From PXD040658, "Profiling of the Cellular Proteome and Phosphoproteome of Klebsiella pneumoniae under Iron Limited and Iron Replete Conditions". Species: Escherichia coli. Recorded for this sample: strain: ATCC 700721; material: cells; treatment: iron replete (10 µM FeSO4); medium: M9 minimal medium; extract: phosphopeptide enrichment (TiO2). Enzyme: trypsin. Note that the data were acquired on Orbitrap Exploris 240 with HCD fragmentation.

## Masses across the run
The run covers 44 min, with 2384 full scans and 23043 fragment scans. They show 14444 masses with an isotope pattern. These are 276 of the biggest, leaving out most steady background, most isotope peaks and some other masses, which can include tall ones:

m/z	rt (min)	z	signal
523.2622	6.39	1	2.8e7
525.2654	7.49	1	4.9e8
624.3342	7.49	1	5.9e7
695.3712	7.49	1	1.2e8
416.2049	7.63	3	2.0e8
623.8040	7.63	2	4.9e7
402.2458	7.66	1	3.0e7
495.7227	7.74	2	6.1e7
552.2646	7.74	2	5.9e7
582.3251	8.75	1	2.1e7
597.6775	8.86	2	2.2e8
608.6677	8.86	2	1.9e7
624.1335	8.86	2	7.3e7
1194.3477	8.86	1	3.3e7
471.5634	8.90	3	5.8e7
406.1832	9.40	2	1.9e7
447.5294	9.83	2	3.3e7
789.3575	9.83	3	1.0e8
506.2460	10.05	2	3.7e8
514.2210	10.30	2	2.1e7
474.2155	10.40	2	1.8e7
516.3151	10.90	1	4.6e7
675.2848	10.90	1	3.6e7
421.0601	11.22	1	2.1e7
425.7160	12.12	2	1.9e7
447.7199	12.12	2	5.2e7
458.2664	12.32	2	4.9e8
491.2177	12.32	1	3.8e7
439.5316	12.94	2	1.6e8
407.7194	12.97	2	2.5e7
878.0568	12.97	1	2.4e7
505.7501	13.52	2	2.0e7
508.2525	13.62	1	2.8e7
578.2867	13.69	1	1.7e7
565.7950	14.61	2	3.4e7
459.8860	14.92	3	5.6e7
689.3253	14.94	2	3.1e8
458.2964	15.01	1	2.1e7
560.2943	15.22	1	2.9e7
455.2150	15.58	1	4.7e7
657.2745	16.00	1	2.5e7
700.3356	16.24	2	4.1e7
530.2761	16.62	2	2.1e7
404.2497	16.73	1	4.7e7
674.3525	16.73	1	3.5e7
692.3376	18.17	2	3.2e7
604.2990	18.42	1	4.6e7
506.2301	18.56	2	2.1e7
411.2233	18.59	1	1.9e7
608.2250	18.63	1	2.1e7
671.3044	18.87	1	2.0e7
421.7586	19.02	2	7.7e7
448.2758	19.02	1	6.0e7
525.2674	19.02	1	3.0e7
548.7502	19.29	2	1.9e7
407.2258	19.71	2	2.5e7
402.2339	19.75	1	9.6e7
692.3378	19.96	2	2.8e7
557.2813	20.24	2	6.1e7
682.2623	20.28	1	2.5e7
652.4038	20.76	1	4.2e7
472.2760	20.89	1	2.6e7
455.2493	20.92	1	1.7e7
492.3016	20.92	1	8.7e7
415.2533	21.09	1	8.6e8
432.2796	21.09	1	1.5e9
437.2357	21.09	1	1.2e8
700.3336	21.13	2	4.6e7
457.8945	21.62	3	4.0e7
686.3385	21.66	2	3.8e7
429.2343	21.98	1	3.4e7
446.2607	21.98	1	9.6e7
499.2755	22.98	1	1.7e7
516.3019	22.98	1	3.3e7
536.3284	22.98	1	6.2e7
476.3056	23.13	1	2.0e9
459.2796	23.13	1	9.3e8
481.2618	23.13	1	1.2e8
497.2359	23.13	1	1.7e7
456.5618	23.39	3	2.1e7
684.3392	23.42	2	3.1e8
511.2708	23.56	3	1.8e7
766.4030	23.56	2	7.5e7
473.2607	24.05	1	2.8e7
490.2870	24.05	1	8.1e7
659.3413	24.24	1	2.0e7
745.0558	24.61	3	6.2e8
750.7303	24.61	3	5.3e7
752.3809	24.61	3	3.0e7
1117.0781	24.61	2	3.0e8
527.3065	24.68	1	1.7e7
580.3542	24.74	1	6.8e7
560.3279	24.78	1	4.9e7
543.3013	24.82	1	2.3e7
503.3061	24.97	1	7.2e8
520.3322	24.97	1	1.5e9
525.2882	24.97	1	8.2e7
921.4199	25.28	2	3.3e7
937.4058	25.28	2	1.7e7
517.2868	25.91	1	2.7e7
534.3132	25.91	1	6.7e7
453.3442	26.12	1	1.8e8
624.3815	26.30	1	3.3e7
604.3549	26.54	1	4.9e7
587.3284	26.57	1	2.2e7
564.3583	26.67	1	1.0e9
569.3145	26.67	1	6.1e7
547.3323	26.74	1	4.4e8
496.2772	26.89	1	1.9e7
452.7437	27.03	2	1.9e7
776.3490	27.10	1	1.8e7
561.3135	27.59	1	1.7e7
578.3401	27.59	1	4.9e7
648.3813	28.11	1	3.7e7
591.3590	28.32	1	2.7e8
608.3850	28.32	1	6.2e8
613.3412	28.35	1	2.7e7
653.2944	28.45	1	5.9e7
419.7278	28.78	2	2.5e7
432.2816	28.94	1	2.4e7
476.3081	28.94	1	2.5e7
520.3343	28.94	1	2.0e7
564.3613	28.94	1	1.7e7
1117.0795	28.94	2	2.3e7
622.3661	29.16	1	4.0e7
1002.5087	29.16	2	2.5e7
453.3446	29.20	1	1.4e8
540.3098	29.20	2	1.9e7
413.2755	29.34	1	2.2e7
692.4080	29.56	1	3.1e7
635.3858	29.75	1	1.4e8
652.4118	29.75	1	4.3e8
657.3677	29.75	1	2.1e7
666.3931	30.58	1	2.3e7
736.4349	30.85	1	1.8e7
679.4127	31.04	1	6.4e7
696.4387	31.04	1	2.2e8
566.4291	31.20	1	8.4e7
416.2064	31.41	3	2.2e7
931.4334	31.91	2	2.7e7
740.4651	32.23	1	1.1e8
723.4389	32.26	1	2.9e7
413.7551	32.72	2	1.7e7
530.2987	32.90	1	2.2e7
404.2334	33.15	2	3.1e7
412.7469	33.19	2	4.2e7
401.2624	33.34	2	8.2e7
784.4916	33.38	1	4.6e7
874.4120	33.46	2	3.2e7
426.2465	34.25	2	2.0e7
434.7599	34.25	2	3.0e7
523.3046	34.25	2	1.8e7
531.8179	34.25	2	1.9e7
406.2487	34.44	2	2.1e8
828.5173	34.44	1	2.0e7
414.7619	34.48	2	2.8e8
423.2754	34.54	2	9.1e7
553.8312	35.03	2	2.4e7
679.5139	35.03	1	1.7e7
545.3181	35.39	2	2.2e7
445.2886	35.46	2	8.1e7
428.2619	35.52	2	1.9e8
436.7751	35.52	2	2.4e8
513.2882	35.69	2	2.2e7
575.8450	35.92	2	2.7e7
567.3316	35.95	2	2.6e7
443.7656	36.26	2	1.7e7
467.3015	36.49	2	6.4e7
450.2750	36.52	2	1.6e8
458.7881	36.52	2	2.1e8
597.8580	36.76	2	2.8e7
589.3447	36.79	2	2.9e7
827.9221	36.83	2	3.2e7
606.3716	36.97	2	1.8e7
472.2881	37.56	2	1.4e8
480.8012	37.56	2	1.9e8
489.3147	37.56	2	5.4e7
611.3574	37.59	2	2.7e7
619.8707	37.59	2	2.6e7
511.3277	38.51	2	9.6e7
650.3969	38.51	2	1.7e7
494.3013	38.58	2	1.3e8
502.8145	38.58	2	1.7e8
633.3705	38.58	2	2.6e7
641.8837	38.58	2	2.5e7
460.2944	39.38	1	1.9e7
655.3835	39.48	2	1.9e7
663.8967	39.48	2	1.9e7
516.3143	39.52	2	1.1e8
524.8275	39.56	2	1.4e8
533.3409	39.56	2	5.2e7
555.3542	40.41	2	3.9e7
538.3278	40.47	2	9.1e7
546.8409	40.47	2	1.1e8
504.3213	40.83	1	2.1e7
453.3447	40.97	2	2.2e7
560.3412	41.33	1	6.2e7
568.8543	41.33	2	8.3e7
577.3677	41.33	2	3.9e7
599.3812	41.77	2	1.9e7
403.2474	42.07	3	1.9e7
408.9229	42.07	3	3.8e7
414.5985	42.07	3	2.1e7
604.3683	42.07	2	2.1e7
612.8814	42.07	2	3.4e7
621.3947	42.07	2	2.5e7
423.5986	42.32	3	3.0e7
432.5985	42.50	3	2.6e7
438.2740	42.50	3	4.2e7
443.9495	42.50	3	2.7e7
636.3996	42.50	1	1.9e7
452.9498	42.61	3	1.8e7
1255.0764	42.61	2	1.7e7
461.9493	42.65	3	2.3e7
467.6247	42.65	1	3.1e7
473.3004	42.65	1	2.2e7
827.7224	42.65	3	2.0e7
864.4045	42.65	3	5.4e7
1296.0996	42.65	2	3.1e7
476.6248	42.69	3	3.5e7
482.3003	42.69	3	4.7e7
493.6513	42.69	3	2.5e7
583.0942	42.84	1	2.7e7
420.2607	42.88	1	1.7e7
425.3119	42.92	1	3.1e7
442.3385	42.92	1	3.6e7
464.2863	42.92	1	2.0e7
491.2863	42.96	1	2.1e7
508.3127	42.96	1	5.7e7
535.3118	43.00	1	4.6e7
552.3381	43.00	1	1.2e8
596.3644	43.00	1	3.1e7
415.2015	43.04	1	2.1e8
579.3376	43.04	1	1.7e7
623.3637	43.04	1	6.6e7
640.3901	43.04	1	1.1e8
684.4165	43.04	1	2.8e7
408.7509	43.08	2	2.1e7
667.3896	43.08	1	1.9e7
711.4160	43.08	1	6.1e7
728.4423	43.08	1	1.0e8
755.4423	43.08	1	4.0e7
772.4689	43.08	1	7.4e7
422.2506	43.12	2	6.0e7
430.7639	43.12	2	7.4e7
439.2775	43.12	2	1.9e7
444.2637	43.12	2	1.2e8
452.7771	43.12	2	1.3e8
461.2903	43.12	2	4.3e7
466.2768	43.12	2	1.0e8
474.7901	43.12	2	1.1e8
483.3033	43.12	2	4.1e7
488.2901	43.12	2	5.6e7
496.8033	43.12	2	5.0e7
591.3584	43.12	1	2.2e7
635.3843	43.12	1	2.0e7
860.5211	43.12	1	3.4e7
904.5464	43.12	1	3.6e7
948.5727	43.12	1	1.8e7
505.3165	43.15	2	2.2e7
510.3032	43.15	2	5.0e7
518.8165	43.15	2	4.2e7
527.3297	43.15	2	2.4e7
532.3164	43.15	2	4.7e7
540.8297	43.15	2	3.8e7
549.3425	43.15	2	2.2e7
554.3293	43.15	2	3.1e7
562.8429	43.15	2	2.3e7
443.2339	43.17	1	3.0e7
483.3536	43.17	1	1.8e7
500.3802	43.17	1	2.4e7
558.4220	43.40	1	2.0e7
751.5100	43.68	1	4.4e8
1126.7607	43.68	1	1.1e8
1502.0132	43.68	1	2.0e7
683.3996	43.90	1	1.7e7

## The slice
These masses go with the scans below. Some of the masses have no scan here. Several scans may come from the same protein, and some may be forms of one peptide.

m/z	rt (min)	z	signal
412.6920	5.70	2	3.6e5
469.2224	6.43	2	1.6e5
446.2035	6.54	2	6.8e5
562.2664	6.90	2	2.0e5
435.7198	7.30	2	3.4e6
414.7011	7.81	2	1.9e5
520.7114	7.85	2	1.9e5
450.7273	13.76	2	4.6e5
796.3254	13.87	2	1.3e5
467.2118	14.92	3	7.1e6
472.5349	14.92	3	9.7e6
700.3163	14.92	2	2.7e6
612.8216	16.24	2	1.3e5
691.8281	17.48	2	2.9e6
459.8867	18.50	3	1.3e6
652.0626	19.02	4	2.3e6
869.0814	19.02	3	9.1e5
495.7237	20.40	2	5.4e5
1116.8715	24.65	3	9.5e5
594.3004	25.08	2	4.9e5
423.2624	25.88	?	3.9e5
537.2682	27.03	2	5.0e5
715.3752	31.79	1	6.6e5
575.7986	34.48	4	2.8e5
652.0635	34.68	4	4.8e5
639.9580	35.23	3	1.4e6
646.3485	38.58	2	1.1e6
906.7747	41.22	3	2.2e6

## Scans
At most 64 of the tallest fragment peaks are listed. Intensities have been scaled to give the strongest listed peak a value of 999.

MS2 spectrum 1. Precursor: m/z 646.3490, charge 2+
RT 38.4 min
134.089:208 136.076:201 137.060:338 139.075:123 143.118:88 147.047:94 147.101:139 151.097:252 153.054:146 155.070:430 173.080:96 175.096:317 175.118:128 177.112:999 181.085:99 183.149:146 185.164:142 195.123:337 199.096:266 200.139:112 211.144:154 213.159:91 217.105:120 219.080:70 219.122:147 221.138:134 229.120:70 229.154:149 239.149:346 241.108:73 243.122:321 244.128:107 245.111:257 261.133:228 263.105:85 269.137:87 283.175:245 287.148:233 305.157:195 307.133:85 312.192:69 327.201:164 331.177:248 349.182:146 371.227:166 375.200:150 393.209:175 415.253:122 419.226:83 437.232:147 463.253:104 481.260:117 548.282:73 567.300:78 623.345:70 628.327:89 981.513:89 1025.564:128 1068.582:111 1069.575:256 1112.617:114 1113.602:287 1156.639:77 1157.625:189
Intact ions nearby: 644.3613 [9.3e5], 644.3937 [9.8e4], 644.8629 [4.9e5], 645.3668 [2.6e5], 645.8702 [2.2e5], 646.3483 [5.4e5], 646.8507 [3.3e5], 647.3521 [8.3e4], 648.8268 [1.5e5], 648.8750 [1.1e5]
Call: no peptide assigned

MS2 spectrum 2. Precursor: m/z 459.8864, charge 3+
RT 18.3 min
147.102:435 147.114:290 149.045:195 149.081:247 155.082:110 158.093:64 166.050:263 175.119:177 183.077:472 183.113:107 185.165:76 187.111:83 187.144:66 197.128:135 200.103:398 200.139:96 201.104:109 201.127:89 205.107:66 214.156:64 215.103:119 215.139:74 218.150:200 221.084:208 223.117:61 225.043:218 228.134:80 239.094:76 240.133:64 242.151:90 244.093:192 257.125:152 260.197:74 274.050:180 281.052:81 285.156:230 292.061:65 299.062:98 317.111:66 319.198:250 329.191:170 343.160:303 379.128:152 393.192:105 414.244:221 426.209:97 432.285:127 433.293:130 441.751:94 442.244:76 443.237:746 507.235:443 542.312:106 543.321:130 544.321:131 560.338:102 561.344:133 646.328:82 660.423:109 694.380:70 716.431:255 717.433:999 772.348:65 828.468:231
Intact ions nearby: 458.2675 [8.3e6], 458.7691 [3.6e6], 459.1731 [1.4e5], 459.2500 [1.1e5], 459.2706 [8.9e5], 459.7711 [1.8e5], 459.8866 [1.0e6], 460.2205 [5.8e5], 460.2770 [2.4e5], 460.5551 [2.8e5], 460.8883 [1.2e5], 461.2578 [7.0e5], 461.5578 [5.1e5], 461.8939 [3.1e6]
Call: VDQLSNDVNAM(ox)R, 0.90
Identified fragments: 443.237 y4-CH4SO, 507.235 y4, 343.160 b3, 175.119 y1, 329.191 y3-CH4SO, 215.103 b2, 393.192 y3, 187.111 a2, 772.348 b7, 158.093 y1-NH3

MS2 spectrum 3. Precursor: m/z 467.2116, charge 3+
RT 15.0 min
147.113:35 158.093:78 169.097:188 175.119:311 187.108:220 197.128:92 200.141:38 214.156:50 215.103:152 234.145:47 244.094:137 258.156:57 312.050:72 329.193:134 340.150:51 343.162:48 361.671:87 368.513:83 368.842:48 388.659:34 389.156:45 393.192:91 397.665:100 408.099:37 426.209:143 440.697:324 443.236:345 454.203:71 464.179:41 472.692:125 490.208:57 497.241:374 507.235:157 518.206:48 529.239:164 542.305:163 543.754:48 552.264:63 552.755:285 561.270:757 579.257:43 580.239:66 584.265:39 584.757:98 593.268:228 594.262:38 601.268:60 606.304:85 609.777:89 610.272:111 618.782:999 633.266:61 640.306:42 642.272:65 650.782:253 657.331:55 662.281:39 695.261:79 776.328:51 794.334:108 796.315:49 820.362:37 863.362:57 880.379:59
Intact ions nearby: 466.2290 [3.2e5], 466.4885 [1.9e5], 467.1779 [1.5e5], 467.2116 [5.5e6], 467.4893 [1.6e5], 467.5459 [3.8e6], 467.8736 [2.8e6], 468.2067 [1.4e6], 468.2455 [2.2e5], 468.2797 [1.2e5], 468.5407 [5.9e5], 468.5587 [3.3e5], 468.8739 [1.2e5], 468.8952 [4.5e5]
Relative to scan 2, this peptide measures about 21.98 Da heavier. Shared peaks include scan 2's b2, b3, y1, y3 and y4. Shifted by that mass: scan 2's b7 to 794.334.
Call: VDQLSNDVNAM(ox)R and a sodium ion in place of a proton (+21.982 Da), position not fixed by the fragments, 0.90
Identified fragments: 618.782 y11-CH4SO++, 561.270 y10-CH4SO++, 497.241 y9-CH4SO++, 443.236 y4-CH4SO, 440.697 y8-CH4SO++, 175.119 y1, 650.782 y11++, 593.268 y10++, 187.108 a2, 529.239 y9++, 542.305 y5-CH4SO, 507.235 y4, 215.103 b2, 329.193 y3-CH4SO, 472.692 y8++, 794.334 b7, 584.757 y10-NH3++, 393.192 y3, 606.304 y5, 158.093 y1-NH3, 642.272 y11-NH3++, 258.156 y2-CH4SO, 490.208 y4-NH3, 776.328 b7-H2O, 343.162 b3, 464.179 y8-NH3++, 584.265 y10-H2O++

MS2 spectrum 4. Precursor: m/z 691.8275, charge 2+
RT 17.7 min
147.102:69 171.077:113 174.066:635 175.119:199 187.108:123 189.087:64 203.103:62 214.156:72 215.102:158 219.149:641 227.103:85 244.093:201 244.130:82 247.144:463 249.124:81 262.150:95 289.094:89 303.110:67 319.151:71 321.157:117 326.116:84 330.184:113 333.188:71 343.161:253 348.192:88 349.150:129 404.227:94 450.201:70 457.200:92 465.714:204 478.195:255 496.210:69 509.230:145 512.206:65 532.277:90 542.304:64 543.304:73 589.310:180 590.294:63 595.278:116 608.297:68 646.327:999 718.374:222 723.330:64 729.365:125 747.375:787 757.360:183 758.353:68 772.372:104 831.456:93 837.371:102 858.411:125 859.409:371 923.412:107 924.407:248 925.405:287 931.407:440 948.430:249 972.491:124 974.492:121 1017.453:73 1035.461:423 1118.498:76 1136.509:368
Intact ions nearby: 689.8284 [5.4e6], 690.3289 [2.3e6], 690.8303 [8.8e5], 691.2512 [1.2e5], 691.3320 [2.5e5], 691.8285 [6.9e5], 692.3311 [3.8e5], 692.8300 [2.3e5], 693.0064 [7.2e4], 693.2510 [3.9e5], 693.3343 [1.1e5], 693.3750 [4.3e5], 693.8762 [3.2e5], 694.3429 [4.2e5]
Call: no peptide assigned

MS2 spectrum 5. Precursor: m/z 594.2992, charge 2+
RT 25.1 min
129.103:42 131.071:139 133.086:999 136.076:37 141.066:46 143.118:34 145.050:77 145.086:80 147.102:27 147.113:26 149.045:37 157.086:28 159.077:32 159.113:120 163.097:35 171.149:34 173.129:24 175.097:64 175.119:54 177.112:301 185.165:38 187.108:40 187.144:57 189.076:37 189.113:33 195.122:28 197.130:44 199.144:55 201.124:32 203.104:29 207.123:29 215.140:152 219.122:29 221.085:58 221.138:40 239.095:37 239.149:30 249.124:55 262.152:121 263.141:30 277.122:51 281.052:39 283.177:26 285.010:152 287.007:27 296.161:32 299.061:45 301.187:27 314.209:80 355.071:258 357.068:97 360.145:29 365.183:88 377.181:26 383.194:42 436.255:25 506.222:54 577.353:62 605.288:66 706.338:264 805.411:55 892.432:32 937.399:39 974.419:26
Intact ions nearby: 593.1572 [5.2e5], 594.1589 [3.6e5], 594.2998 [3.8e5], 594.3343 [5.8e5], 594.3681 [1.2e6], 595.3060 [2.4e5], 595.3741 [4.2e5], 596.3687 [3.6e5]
Call: (pyro)-QLASVTVEDSR, 0.99
Identified fragments: 706.338 y6, 262.152 y2, 365.183 b4-H2O, 605.288 y5, 805.411 y7, 506.222 y4, 175.119 y1, 197.130 a2, 383.194 b4, 296.161 b3, 892.432 y8, 377.181 y3

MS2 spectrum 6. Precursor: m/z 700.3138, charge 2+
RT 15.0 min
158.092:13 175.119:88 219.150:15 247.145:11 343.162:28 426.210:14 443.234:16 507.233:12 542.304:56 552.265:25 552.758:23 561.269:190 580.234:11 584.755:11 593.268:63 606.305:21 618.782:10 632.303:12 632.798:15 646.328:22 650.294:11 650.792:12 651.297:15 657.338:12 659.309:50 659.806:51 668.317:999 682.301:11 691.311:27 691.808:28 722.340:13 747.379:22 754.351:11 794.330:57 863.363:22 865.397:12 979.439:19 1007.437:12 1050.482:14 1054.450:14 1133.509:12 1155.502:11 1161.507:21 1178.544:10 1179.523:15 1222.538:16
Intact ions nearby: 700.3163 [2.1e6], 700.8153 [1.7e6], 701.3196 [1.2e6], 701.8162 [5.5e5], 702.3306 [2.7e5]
Same neutral mass as scan 3, at another charge and at about the same time. Shared peaks include that scan's b3, b7, y1, y4, y5 and y10++.
Call: VDQLSNDVNAM(ox)R with a sodium ion in place of a proton (+21.982 Da) (unlocalised), 0.90
Identified fragments: 668.317 precursor-CH4SO++, 561.269 y10-CH4SO++, 175.119 y1, 593.268 y10++, 794.330 b7, 542.304 y5-CH4SO, 343.162 b3, 691.808 precursor-NH3++, 691.311 precursor-H2O++, 606.305 y5, 979.439 a9, 443.234 y4-CH4SO, 158.092 y1-NH3, 507.233 y4, 1007.437 b9, 584.755 y10-NH3++

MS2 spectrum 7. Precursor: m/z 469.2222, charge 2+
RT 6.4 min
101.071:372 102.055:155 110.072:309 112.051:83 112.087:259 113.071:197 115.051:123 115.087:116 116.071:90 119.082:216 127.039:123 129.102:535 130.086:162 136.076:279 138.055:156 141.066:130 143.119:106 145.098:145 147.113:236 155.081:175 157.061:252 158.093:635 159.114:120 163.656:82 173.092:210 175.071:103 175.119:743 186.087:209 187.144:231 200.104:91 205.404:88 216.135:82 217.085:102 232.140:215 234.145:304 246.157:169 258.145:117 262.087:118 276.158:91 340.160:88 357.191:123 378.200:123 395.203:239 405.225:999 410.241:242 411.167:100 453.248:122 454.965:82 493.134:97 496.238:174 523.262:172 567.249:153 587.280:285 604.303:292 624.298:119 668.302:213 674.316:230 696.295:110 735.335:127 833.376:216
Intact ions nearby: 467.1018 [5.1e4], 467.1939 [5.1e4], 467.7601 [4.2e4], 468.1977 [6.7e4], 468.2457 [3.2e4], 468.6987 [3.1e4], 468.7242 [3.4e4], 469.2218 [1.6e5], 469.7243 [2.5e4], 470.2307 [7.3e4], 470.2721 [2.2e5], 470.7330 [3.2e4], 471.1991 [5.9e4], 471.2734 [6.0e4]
Call: NAQQGYEK, 0.90
Identified fragments: 158.093 a2, 129.102 y1-H2O, 101.071 imm. Q, 136.076 imm. Y, 147.113 y1, 186.087 b2, 496.238 y4, 130.086 y1-NH3, 102.055 imm. E, 735.335 y6-NH3, 624.298 y5, 258.145 y2-H2O, 276.158 y2

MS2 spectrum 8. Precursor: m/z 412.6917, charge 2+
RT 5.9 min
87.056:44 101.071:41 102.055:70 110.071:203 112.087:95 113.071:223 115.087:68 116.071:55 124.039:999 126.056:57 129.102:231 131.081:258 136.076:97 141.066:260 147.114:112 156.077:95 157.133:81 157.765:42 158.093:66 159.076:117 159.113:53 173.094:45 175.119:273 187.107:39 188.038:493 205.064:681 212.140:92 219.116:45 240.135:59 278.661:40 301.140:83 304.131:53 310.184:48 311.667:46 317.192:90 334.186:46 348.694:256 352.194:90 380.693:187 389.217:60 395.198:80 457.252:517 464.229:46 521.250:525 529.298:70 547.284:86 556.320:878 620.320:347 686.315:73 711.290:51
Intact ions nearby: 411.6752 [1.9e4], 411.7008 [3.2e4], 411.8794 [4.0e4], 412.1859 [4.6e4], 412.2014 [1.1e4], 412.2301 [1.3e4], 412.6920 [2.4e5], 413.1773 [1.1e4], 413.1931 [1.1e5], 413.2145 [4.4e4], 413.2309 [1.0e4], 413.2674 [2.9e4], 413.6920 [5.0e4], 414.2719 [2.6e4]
Call: GM(ox)VGM(ox)AAR, 0.99
Identified fragments: 556.320 y6-CH4SO, 205.064 b2, 521.250 y5, 457.252 y5-CH4SO, 620.320 y6, 175.119 y1, 141.066 b2-CH4SO, 380.693 precursor-CH4SO++, 112.087 imm. R-NH3, 317.192 y3, 158.093 y1-NH3, 240.135 b3-CH4SO, 304.131 b3, 464.229 y4

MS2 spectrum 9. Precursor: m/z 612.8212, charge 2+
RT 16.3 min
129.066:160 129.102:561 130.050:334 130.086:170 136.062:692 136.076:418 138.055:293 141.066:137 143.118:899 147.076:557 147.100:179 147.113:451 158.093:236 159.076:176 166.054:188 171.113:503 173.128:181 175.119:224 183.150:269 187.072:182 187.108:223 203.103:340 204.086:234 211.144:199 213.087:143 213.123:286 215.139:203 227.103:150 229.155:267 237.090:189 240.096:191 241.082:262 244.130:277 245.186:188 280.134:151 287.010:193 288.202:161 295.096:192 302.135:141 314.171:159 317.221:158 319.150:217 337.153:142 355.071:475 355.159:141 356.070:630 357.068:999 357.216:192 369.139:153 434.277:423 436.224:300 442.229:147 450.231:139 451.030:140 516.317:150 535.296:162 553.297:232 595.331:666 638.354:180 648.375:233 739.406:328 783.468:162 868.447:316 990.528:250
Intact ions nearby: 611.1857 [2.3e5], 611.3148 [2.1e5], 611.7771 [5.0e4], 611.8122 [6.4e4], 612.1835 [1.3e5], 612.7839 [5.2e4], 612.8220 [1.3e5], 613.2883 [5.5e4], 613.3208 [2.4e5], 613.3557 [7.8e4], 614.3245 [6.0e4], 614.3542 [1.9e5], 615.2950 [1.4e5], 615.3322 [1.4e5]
Call: AVTGTM(ox)LVAAM(ox)K, 0.90
Identified fragments: 143.118 a2, 129.102 y1-H2O, 171.113 b2, 147.113 y1, 436.224 y4, 990.528 y10-CH4SO, 648.375 y6, 130.086 y1-NH3, 535.296 y5

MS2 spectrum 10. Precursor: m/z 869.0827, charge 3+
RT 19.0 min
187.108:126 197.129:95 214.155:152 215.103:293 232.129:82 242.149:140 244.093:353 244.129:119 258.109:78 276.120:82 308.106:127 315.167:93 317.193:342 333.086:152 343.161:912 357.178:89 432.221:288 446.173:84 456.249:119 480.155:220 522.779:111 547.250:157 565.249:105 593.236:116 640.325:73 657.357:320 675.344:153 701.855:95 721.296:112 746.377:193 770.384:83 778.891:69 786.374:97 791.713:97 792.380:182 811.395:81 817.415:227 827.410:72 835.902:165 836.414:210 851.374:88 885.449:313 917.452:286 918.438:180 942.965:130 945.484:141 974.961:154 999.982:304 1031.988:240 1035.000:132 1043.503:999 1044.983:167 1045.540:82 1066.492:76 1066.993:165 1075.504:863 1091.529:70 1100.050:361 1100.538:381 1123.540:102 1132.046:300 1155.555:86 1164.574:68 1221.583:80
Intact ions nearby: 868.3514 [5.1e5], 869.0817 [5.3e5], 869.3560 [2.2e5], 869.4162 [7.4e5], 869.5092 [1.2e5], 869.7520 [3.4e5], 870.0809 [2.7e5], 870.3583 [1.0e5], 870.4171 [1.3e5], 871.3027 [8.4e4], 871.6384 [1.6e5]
Relative to scan 3, the neutral mass is about 1205.61 Da heavier. Shared peaks include scan 3's b2 and b3. Shifted by that mass, divided by the ion's charge: scan 3's y8++ to 1075.504 (y20++ here), y9++ to 1132.046 (y21++ here).
Call: VDQLSNDVNAM(ox)RSDVQAAKDDAAR, 0.99
Identified fragments: 1043.503 y20-CH4SO++, 343.161 b3, 1075.504 y20++, 1100.050 y21-CH4SO++, 244.093 int(DQ), 317.193 y3, 885.449 y17-CH4SO++, 999.982 y19-CH4SO++, 1132.046 y21++, 215.103 b2, 432.221 y4, 917.452 y17++, 1031.988 y19++, 817.415 y8, 746.377 y7, 1066.993 y20-NH3++, 547.250 y5, 974.961 y18++, 675.344 y6, 214.155 int(QL-CO), 945.484 y9, 242.149 int(QL), 942.965 y18-CH4SO++, 187.108 a2, 244.129 int(KD), 456.249 b4, 522.779 y10++, 1123.540 y21-NH3++, 701.855 y13++, 315.167 a3, 357.178 int(DQL), 258.109 int(DAA), 1066.492 y20-H2O++

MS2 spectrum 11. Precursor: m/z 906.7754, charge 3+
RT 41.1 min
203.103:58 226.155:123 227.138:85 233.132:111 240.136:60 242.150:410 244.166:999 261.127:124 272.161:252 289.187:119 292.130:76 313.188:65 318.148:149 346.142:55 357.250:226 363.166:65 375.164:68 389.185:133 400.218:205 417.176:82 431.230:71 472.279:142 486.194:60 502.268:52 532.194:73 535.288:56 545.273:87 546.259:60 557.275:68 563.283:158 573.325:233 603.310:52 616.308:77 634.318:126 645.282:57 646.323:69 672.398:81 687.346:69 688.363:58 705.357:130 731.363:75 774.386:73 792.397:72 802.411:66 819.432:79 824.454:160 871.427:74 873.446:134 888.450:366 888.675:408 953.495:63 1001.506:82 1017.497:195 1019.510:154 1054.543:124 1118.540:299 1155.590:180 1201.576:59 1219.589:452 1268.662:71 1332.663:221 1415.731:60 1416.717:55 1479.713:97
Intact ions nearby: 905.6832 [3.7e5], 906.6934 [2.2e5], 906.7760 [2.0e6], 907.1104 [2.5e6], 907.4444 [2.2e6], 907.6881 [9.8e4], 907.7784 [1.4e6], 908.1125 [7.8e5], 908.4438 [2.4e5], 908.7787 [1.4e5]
Call: SALQYAASVAGLM(ox)ITTEC(cam)M(diox)VTDLPK, 0.85 or none of these, 0.15
Identified fragments: 244.166 y2, 242.150 int(AGL), 272.161 b3, 573.325 y5, 357.250 y3, 400.218 b4, 563.283 b5, 1019.510 b11, 318.148 int(GLM(ox)), 472.279 y4, 873.446 b9-H2O, 389.185 int(AGLM(ox)), 705.357 b7, 634.318 b6, 226.155 y2-H2O, 545.273 b5-H2O, 227.138 y2-NH3, 1001.506 b11-H2O, 672.398 y6, 616.308 b6-H2O, 774.386 b8-H2O, 792.397 b8, 431.230 int(GLM(ox)I), 687.346 b7-H2O, 313.188 int(ALQ), 363.166 int(QYA), 546.259 b5-NH3, 535.288 a5

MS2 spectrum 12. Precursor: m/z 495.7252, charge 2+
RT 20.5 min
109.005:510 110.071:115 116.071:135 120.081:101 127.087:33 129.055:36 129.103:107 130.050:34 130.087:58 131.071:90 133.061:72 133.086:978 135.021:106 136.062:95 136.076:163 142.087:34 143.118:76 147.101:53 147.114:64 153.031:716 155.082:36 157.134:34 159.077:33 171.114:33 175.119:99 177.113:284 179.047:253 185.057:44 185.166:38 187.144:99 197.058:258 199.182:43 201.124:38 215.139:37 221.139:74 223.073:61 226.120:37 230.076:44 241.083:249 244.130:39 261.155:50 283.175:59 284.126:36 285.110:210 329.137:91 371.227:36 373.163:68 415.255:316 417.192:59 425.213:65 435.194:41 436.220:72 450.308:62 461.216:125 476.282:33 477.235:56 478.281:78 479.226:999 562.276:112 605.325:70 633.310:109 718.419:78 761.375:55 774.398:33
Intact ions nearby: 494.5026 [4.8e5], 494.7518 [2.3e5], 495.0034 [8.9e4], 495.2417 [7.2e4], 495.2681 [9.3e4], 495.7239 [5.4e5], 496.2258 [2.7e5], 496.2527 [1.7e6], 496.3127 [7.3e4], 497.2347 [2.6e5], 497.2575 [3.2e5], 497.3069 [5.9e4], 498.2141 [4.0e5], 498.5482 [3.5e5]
Call: none found

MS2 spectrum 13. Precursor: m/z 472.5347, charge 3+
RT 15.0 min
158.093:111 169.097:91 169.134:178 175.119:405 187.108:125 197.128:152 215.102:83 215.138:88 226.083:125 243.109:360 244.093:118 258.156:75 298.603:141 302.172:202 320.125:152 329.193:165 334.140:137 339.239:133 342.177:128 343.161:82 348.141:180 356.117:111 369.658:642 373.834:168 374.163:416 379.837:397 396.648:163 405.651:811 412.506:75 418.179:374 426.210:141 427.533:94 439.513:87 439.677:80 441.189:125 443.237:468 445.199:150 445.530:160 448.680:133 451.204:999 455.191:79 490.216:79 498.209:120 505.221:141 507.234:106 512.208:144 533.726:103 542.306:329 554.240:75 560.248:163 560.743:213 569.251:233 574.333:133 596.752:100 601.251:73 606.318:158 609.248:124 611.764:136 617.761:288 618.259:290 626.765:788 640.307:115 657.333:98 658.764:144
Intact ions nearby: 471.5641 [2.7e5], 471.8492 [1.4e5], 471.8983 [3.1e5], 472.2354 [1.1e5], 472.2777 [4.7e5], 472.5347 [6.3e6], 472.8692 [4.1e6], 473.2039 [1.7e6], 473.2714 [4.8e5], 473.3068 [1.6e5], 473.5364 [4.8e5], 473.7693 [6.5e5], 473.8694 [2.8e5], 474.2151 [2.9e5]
Call: VDQLSNDVNAM(ox)R and a calcium ion in place of two protons (+37.947 Da), position not fixed by the fragments, 0.40 or none of these, 0.60
Identified fragments: 451.204 precursor-CH4SO+++, 626.765 y11-CH4SO++, 443.237 y4-CH4SO, 175.119 y1, 542.306 y5-CH4SO, 569.251 y10-CH4SO++, 329.193 y3-CH4SO, 658.764 y11++, 187.108 a2, 158.093 y1-NH3, 507.234 y4, 439.513 y11+++, 215.102 b2, 343.161 b3, 258.156 y2-CH4SO, 601.251 y10++

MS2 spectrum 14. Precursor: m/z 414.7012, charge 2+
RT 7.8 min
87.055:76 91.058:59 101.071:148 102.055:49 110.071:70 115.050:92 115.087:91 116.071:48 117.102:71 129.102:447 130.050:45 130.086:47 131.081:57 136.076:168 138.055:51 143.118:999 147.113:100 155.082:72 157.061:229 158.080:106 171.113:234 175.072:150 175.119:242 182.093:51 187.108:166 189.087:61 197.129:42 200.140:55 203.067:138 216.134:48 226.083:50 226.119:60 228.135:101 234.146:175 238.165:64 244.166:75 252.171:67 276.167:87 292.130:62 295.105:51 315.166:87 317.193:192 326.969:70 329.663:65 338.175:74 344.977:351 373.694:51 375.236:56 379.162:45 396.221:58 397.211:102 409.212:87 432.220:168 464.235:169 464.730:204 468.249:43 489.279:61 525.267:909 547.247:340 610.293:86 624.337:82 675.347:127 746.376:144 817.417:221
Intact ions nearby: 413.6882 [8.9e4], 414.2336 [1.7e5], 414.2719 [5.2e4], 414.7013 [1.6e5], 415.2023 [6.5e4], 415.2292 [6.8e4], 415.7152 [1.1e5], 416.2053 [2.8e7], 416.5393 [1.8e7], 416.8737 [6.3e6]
Call: (pyro)-QNGGNVTR, 0.90
Source protein: Lactoylglutathione lyase (gloA, P0AC82, Escherichia coli)
Identified fragments: 175.119 y1, 101.071 imm. Q, 276.167 y2, 87.055 imm. N, 489.279 y4, 375.236 y3, 226.083 b2

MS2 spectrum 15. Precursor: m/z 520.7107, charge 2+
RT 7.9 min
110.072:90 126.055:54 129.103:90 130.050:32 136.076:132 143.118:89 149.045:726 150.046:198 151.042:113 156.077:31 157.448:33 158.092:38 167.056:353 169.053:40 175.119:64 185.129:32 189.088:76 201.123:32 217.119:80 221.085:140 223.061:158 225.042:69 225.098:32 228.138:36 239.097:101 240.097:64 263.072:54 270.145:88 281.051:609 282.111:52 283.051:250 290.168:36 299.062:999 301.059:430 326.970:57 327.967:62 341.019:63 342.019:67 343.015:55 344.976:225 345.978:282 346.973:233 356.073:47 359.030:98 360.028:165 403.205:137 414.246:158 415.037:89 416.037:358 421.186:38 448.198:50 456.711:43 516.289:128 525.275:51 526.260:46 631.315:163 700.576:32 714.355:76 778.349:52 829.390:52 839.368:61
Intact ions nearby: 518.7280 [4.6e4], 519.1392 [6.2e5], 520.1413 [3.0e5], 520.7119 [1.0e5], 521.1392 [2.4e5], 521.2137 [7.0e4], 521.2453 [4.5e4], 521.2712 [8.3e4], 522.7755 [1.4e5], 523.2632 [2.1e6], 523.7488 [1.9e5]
Call: M(ox)DM(ox)DLNNR, 0.90
Identified fragments: 631.315 y5, 403.205 y3, 516.289 y4, 714.355 y6-CH4SO, 175.119 y1, 263.072 b2, 778.349 y6, 158.092 y1-NH3

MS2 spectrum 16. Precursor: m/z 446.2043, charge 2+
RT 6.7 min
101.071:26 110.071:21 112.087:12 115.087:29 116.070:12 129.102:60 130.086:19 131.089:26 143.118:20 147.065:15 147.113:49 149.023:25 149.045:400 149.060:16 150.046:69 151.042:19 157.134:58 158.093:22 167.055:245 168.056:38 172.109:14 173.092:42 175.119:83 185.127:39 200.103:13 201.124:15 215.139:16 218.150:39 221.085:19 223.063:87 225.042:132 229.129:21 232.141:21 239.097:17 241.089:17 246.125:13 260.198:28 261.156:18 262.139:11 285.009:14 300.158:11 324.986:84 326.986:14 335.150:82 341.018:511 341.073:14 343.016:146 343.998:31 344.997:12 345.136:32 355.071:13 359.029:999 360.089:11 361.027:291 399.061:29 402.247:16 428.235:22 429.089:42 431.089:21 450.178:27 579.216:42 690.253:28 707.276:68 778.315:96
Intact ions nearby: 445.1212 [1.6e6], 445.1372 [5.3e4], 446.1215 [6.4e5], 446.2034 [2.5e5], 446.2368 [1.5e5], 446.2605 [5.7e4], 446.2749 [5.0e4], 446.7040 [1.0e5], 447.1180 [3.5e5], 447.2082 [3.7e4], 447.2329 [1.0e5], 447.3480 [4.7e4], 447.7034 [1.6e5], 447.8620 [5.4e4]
Call: IAQEDC(cam)R, 0.90
Identified fragments: 778.315 y6, 175.119 y1, 335.150 y2, 707.276 y5, 157.134 a2, 579.216 y4, 185.127 b2, 345.136 y5-H2O++, 690.253 y5-NH3, 450.178 y3, 101.071 imm. Q, 158.093 y1-NH3, 112.087 imm. R-NH3

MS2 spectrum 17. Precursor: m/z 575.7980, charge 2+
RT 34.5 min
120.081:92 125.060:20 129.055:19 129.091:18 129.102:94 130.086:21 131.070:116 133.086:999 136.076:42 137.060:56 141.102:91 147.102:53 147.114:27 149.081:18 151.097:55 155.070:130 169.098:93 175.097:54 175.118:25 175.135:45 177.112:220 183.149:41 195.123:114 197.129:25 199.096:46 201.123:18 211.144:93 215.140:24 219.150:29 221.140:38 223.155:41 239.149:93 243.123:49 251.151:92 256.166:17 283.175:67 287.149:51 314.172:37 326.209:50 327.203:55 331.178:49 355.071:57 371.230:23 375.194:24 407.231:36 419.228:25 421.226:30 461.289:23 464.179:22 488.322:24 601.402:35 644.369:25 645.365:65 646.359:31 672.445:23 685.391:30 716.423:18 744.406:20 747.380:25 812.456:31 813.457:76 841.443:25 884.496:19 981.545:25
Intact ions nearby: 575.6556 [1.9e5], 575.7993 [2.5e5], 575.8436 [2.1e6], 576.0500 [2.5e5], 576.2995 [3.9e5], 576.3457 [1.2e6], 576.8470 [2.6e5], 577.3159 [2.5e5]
Call: unknown

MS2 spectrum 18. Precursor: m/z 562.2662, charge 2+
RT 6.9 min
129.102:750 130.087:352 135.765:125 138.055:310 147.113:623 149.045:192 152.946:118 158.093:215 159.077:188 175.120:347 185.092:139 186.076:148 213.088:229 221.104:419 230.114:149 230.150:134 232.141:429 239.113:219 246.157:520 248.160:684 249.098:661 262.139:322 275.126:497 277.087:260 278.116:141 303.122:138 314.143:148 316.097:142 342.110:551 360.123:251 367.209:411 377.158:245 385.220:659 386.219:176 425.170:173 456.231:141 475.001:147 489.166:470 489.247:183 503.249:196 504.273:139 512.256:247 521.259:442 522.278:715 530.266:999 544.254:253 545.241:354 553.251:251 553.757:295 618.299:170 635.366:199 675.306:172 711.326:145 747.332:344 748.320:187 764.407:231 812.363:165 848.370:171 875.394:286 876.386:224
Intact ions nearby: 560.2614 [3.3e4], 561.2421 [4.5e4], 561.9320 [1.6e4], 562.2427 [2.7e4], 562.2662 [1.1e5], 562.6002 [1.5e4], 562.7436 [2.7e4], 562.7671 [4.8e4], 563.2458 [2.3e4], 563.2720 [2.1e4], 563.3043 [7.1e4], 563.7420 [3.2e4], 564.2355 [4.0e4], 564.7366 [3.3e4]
Call: (pyro)-QTM(ox)EIHHTK, 0.99
Identified fragments: 530.266 precursor-CH4SO++, 129.102 y1-H2O, 522.278 y4, 248.160 y2, 385.220 y3, 147.113 y1, 342.110 b3-H2O, 489.166 b4, 367.209 y3-H2O, 130.087 y1-NH3, 553.757 precursor-NH3++, 360.123 b3, 764.407 y6, 213.088 b2, 635.366 y5, 425.170 b4-CH4SO, 185.092 a2, 504.273 y4-H2O, 230.150 y2-H2O

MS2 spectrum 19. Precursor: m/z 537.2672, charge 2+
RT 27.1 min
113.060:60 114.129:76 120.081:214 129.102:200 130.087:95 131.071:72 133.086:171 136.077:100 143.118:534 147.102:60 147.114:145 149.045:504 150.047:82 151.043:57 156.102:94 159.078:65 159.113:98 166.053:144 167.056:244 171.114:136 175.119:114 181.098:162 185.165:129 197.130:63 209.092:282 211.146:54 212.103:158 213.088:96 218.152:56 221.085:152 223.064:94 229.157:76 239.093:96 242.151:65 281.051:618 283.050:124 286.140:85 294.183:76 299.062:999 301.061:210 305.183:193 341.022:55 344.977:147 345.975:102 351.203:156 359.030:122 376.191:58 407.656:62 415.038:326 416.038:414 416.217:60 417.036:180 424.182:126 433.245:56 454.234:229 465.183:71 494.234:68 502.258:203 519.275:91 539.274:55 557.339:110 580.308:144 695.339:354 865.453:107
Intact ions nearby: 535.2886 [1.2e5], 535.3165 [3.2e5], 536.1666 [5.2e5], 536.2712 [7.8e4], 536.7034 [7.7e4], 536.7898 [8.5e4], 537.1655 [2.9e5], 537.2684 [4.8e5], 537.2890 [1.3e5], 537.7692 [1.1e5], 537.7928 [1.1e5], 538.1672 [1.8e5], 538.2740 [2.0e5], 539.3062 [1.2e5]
Call: (pyro)-QPGLDFQSAK, 0.99
Source protein: Protein translocase subunit SecY (secY, P0AGA4, Escherichia coli)
Identified fragments: 695.339 y6, 209.092 b2, 120.081 imm. F, 129.102 y1-H2O, 305.183 y3, 181.098 a2, 147.114 y1, 580.308 y5, 865.453 y8, 130.087 y1-NH3, 494.234 b5, 416.217 y4-NH3, 218.152 y2, 433.245 y4

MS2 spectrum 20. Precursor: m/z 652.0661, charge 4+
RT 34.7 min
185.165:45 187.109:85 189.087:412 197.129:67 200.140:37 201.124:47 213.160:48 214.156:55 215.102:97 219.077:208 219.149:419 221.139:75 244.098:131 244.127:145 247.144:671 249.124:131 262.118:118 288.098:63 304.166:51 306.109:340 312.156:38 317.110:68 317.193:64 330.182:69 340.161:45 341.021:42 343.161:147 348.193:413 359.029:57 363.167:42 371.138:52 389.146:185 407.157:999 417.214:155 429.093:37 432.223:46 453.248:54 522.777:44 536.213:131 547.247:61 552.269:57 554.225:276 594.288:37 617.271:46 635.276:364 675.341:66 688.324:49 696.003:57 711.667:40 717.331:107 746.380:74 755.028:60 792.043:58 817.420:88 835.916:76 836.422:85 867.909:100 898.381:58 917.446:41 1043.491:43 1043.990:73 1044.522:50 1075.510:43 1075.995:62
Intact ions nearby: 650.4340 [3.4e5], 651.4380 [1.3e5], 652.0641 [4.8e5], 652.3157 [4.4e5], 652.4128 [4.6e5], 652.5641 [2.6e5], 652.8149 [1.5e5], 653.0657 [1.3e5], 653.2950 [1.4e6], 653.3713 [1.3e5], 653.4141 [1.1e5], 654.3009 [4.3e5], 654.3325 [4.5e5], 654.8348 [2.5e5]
Same neutral mass as scan 10, at another charge, but 16 min later. Shared peaks include that scan's y4, y5, y6, y7, y8, y10++, y17++ and y20++.
Call: VDQLSNDVNAM(ox)RSDVQAAKDDAAR, 0.90
Identified fragments: 343.161 b3, 717.331 y20+++, 867.909 y16++, 215.102 b2, 817.420 y8, 836.422 y16-CH4SO++ M+1, 187.109 a2, 835.916 y16-CH4SO++, 746.380 y7, 675.341 y6, 317.193 y3, 547.247 y5, 755.028 y21+++, 688.324 y19+++, 432.223 y4, 522.777 y10++, 1075.510 y20++, 917.446 y17++

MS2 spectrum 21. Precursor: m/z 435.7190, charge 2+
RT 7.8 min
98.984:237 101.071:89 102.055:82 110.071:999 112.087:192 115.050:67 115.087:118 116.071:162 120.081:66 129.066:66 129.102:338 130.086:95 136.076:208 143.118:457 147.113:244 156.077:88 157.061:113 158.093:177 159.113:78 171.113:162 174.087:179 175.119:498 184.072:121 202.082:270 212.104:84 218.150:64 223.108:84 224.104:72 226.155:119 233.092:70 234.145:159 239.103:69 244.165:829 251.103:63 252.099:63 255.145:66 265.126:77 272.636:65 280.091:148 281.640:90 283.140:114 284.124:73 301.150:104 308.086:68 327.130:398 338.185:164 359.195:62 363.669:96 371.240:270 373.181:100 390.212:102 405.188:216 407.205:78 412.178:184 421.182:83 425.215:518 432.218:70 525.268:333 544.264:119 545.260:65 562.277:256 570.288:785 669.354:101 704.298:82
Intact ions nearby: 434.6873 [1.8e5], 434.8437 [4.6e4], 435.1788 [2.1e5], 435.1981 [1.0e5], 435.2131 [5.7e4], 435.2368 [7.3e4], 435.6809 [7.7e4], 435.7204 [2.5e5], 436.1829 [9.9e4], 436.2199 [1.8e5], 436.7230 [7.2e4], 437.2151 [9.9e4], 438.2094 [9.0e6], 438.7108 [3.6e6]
Call: NSVPNDPK, 0.99
Identified fragments: 244.165 y2, 570.288 y5, 327.130 int(PND), 129.102 y1-H2O, 202.082 b2, 147.113 y1, 174.087 a2, 184.072 b2-H2O, 226.155 y2-H2O, 283.140 b3-H2O, 301.150 b3, 669.354 y6, 130.086 y1-NH3, 284.124 b3-NH3, 359.195 y3

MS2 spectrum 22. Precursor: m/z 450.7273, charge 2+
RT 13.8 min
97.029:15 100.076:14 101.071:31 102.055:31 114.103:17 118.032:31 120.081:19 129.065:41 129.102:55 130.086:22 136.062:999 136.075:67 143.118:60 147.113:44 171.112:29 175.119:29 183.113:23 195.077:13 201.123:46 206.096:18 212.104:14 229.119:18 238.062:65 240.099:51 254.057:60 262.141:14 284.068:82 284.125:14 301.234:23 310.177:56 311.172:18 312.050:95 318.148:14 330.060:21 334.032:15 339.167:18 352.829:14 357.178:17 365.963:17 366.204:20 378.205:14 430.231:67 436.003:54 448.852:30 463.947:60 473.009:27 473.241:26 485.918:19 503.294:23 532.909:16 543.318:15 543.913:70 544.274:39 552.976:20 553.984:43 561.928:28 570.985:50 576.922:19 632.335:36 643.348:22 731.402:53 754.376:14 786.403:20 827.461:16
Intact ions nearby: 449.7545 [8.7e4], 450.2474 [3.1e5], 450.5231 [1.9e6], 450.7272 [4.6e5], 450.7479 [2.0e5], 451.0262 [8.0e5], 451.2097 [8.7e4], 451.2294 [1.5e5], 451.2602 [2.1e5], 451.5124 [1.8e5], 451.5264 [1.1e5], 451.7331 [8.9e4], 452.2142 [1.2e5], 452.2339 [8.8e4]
Call: EQVAYYK, 0.90
Identified fragments: 136.075 imm. Y, 310.177 y2, 129.102 y1-H2O, 240.099 b2-H2O, 147.113 y1, 544.274 y4, 102.055 a1, 101.071 imm. Q, 473.241 y3, 643.348 y5, 130.086 y1-NH3, 339.167 b3-H2O, 357.178 b3, 754.376 y6-NH3

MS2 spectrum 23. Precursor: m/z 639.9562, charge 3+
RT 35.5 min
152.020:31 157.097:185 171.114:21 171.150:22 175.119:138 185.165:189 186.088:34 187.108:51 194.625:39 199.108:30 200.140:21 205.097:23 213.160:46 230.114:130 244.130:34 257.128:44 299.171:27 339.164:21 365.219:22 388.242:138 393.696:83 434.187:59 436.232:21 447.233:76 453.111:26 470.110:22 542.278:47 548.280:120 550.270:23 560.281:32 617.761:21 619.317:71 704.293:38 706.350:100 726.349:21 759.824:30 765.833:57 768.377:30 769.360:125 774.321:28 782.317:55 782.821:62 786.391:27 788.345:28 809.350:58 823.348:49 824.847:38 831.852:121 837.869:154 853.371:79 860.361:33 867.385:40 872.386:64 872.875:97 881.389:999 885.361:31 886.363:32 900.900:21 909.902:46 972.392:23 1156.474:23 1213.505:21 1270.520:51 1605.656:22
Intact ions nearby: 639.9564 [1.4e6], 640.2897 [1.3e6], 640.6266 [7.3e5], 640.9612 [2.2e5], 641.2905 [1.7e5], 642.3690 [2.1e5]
Call: unknown

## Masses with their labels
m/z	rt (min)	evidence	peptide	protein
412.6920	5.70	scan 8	GM(ox)VGM(ox)AAR	-
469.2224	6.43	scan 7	NAQQGYEK	-
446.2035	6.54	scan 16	IAQEDC(cam)R	-
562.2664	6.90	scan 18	(pyro)-QTM(ox)EIHHTK	-
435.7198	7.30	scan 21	NSVPNDPK	-
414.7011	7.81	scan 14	(pyro)-QNGGNVTR	gloA
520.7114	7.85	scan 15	M(ox)DM(ox)DLNNR	-
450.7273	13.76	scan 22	EQVAYYK	-
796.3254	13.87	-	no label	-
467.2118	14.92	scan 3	VDQLSNDVNAM(ox)R, carrying a sodium ion in place of a proton (+21.982 Da) at an undetermined site	-
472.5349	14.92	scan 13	VDQLSNDVNAM(ox)R and a calcium ion in place of two protons (+37.947 Da), position not fixed by the fragments (only a guess)	-
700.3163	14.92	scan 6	VDQLSNDVNAM(ox)R plus a sodium ion in place of a proton (+21.982 Da), site not determined	-
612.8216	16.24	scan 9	AVTGTM(ox)LVAAM(ox)K	-
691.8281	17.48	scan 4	no label	-
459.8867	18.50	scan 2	VDQLSNDVNAM(ox)R	-
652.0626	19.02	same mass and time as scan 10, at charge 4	VDQLSNDVNAM(ox)RSDVQAAKDDAAR	-
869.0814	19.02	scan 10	VDQLSNDVNAM(ox)RSDVQAAKDDAAR	-
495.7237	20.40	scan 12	no label	-
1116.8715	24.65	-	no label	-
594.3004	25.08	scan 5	(pyro)-QLASVTVEDSR	-
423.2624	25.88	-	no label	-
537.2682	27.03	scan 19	(pyro)-QPGLDFQSAK	secY
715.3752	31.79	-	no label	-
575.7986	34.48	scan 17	no label	-
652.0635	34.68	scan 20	VDQLSNDVNAM(ox)RSDVQAAKDDAAR	-
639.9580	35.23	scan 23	no label	-
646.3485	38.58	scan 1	no label	-
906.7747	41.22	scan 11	SALQYAASVAGLM(ox)ITTEC(cam)M(diox)VTDLPK	-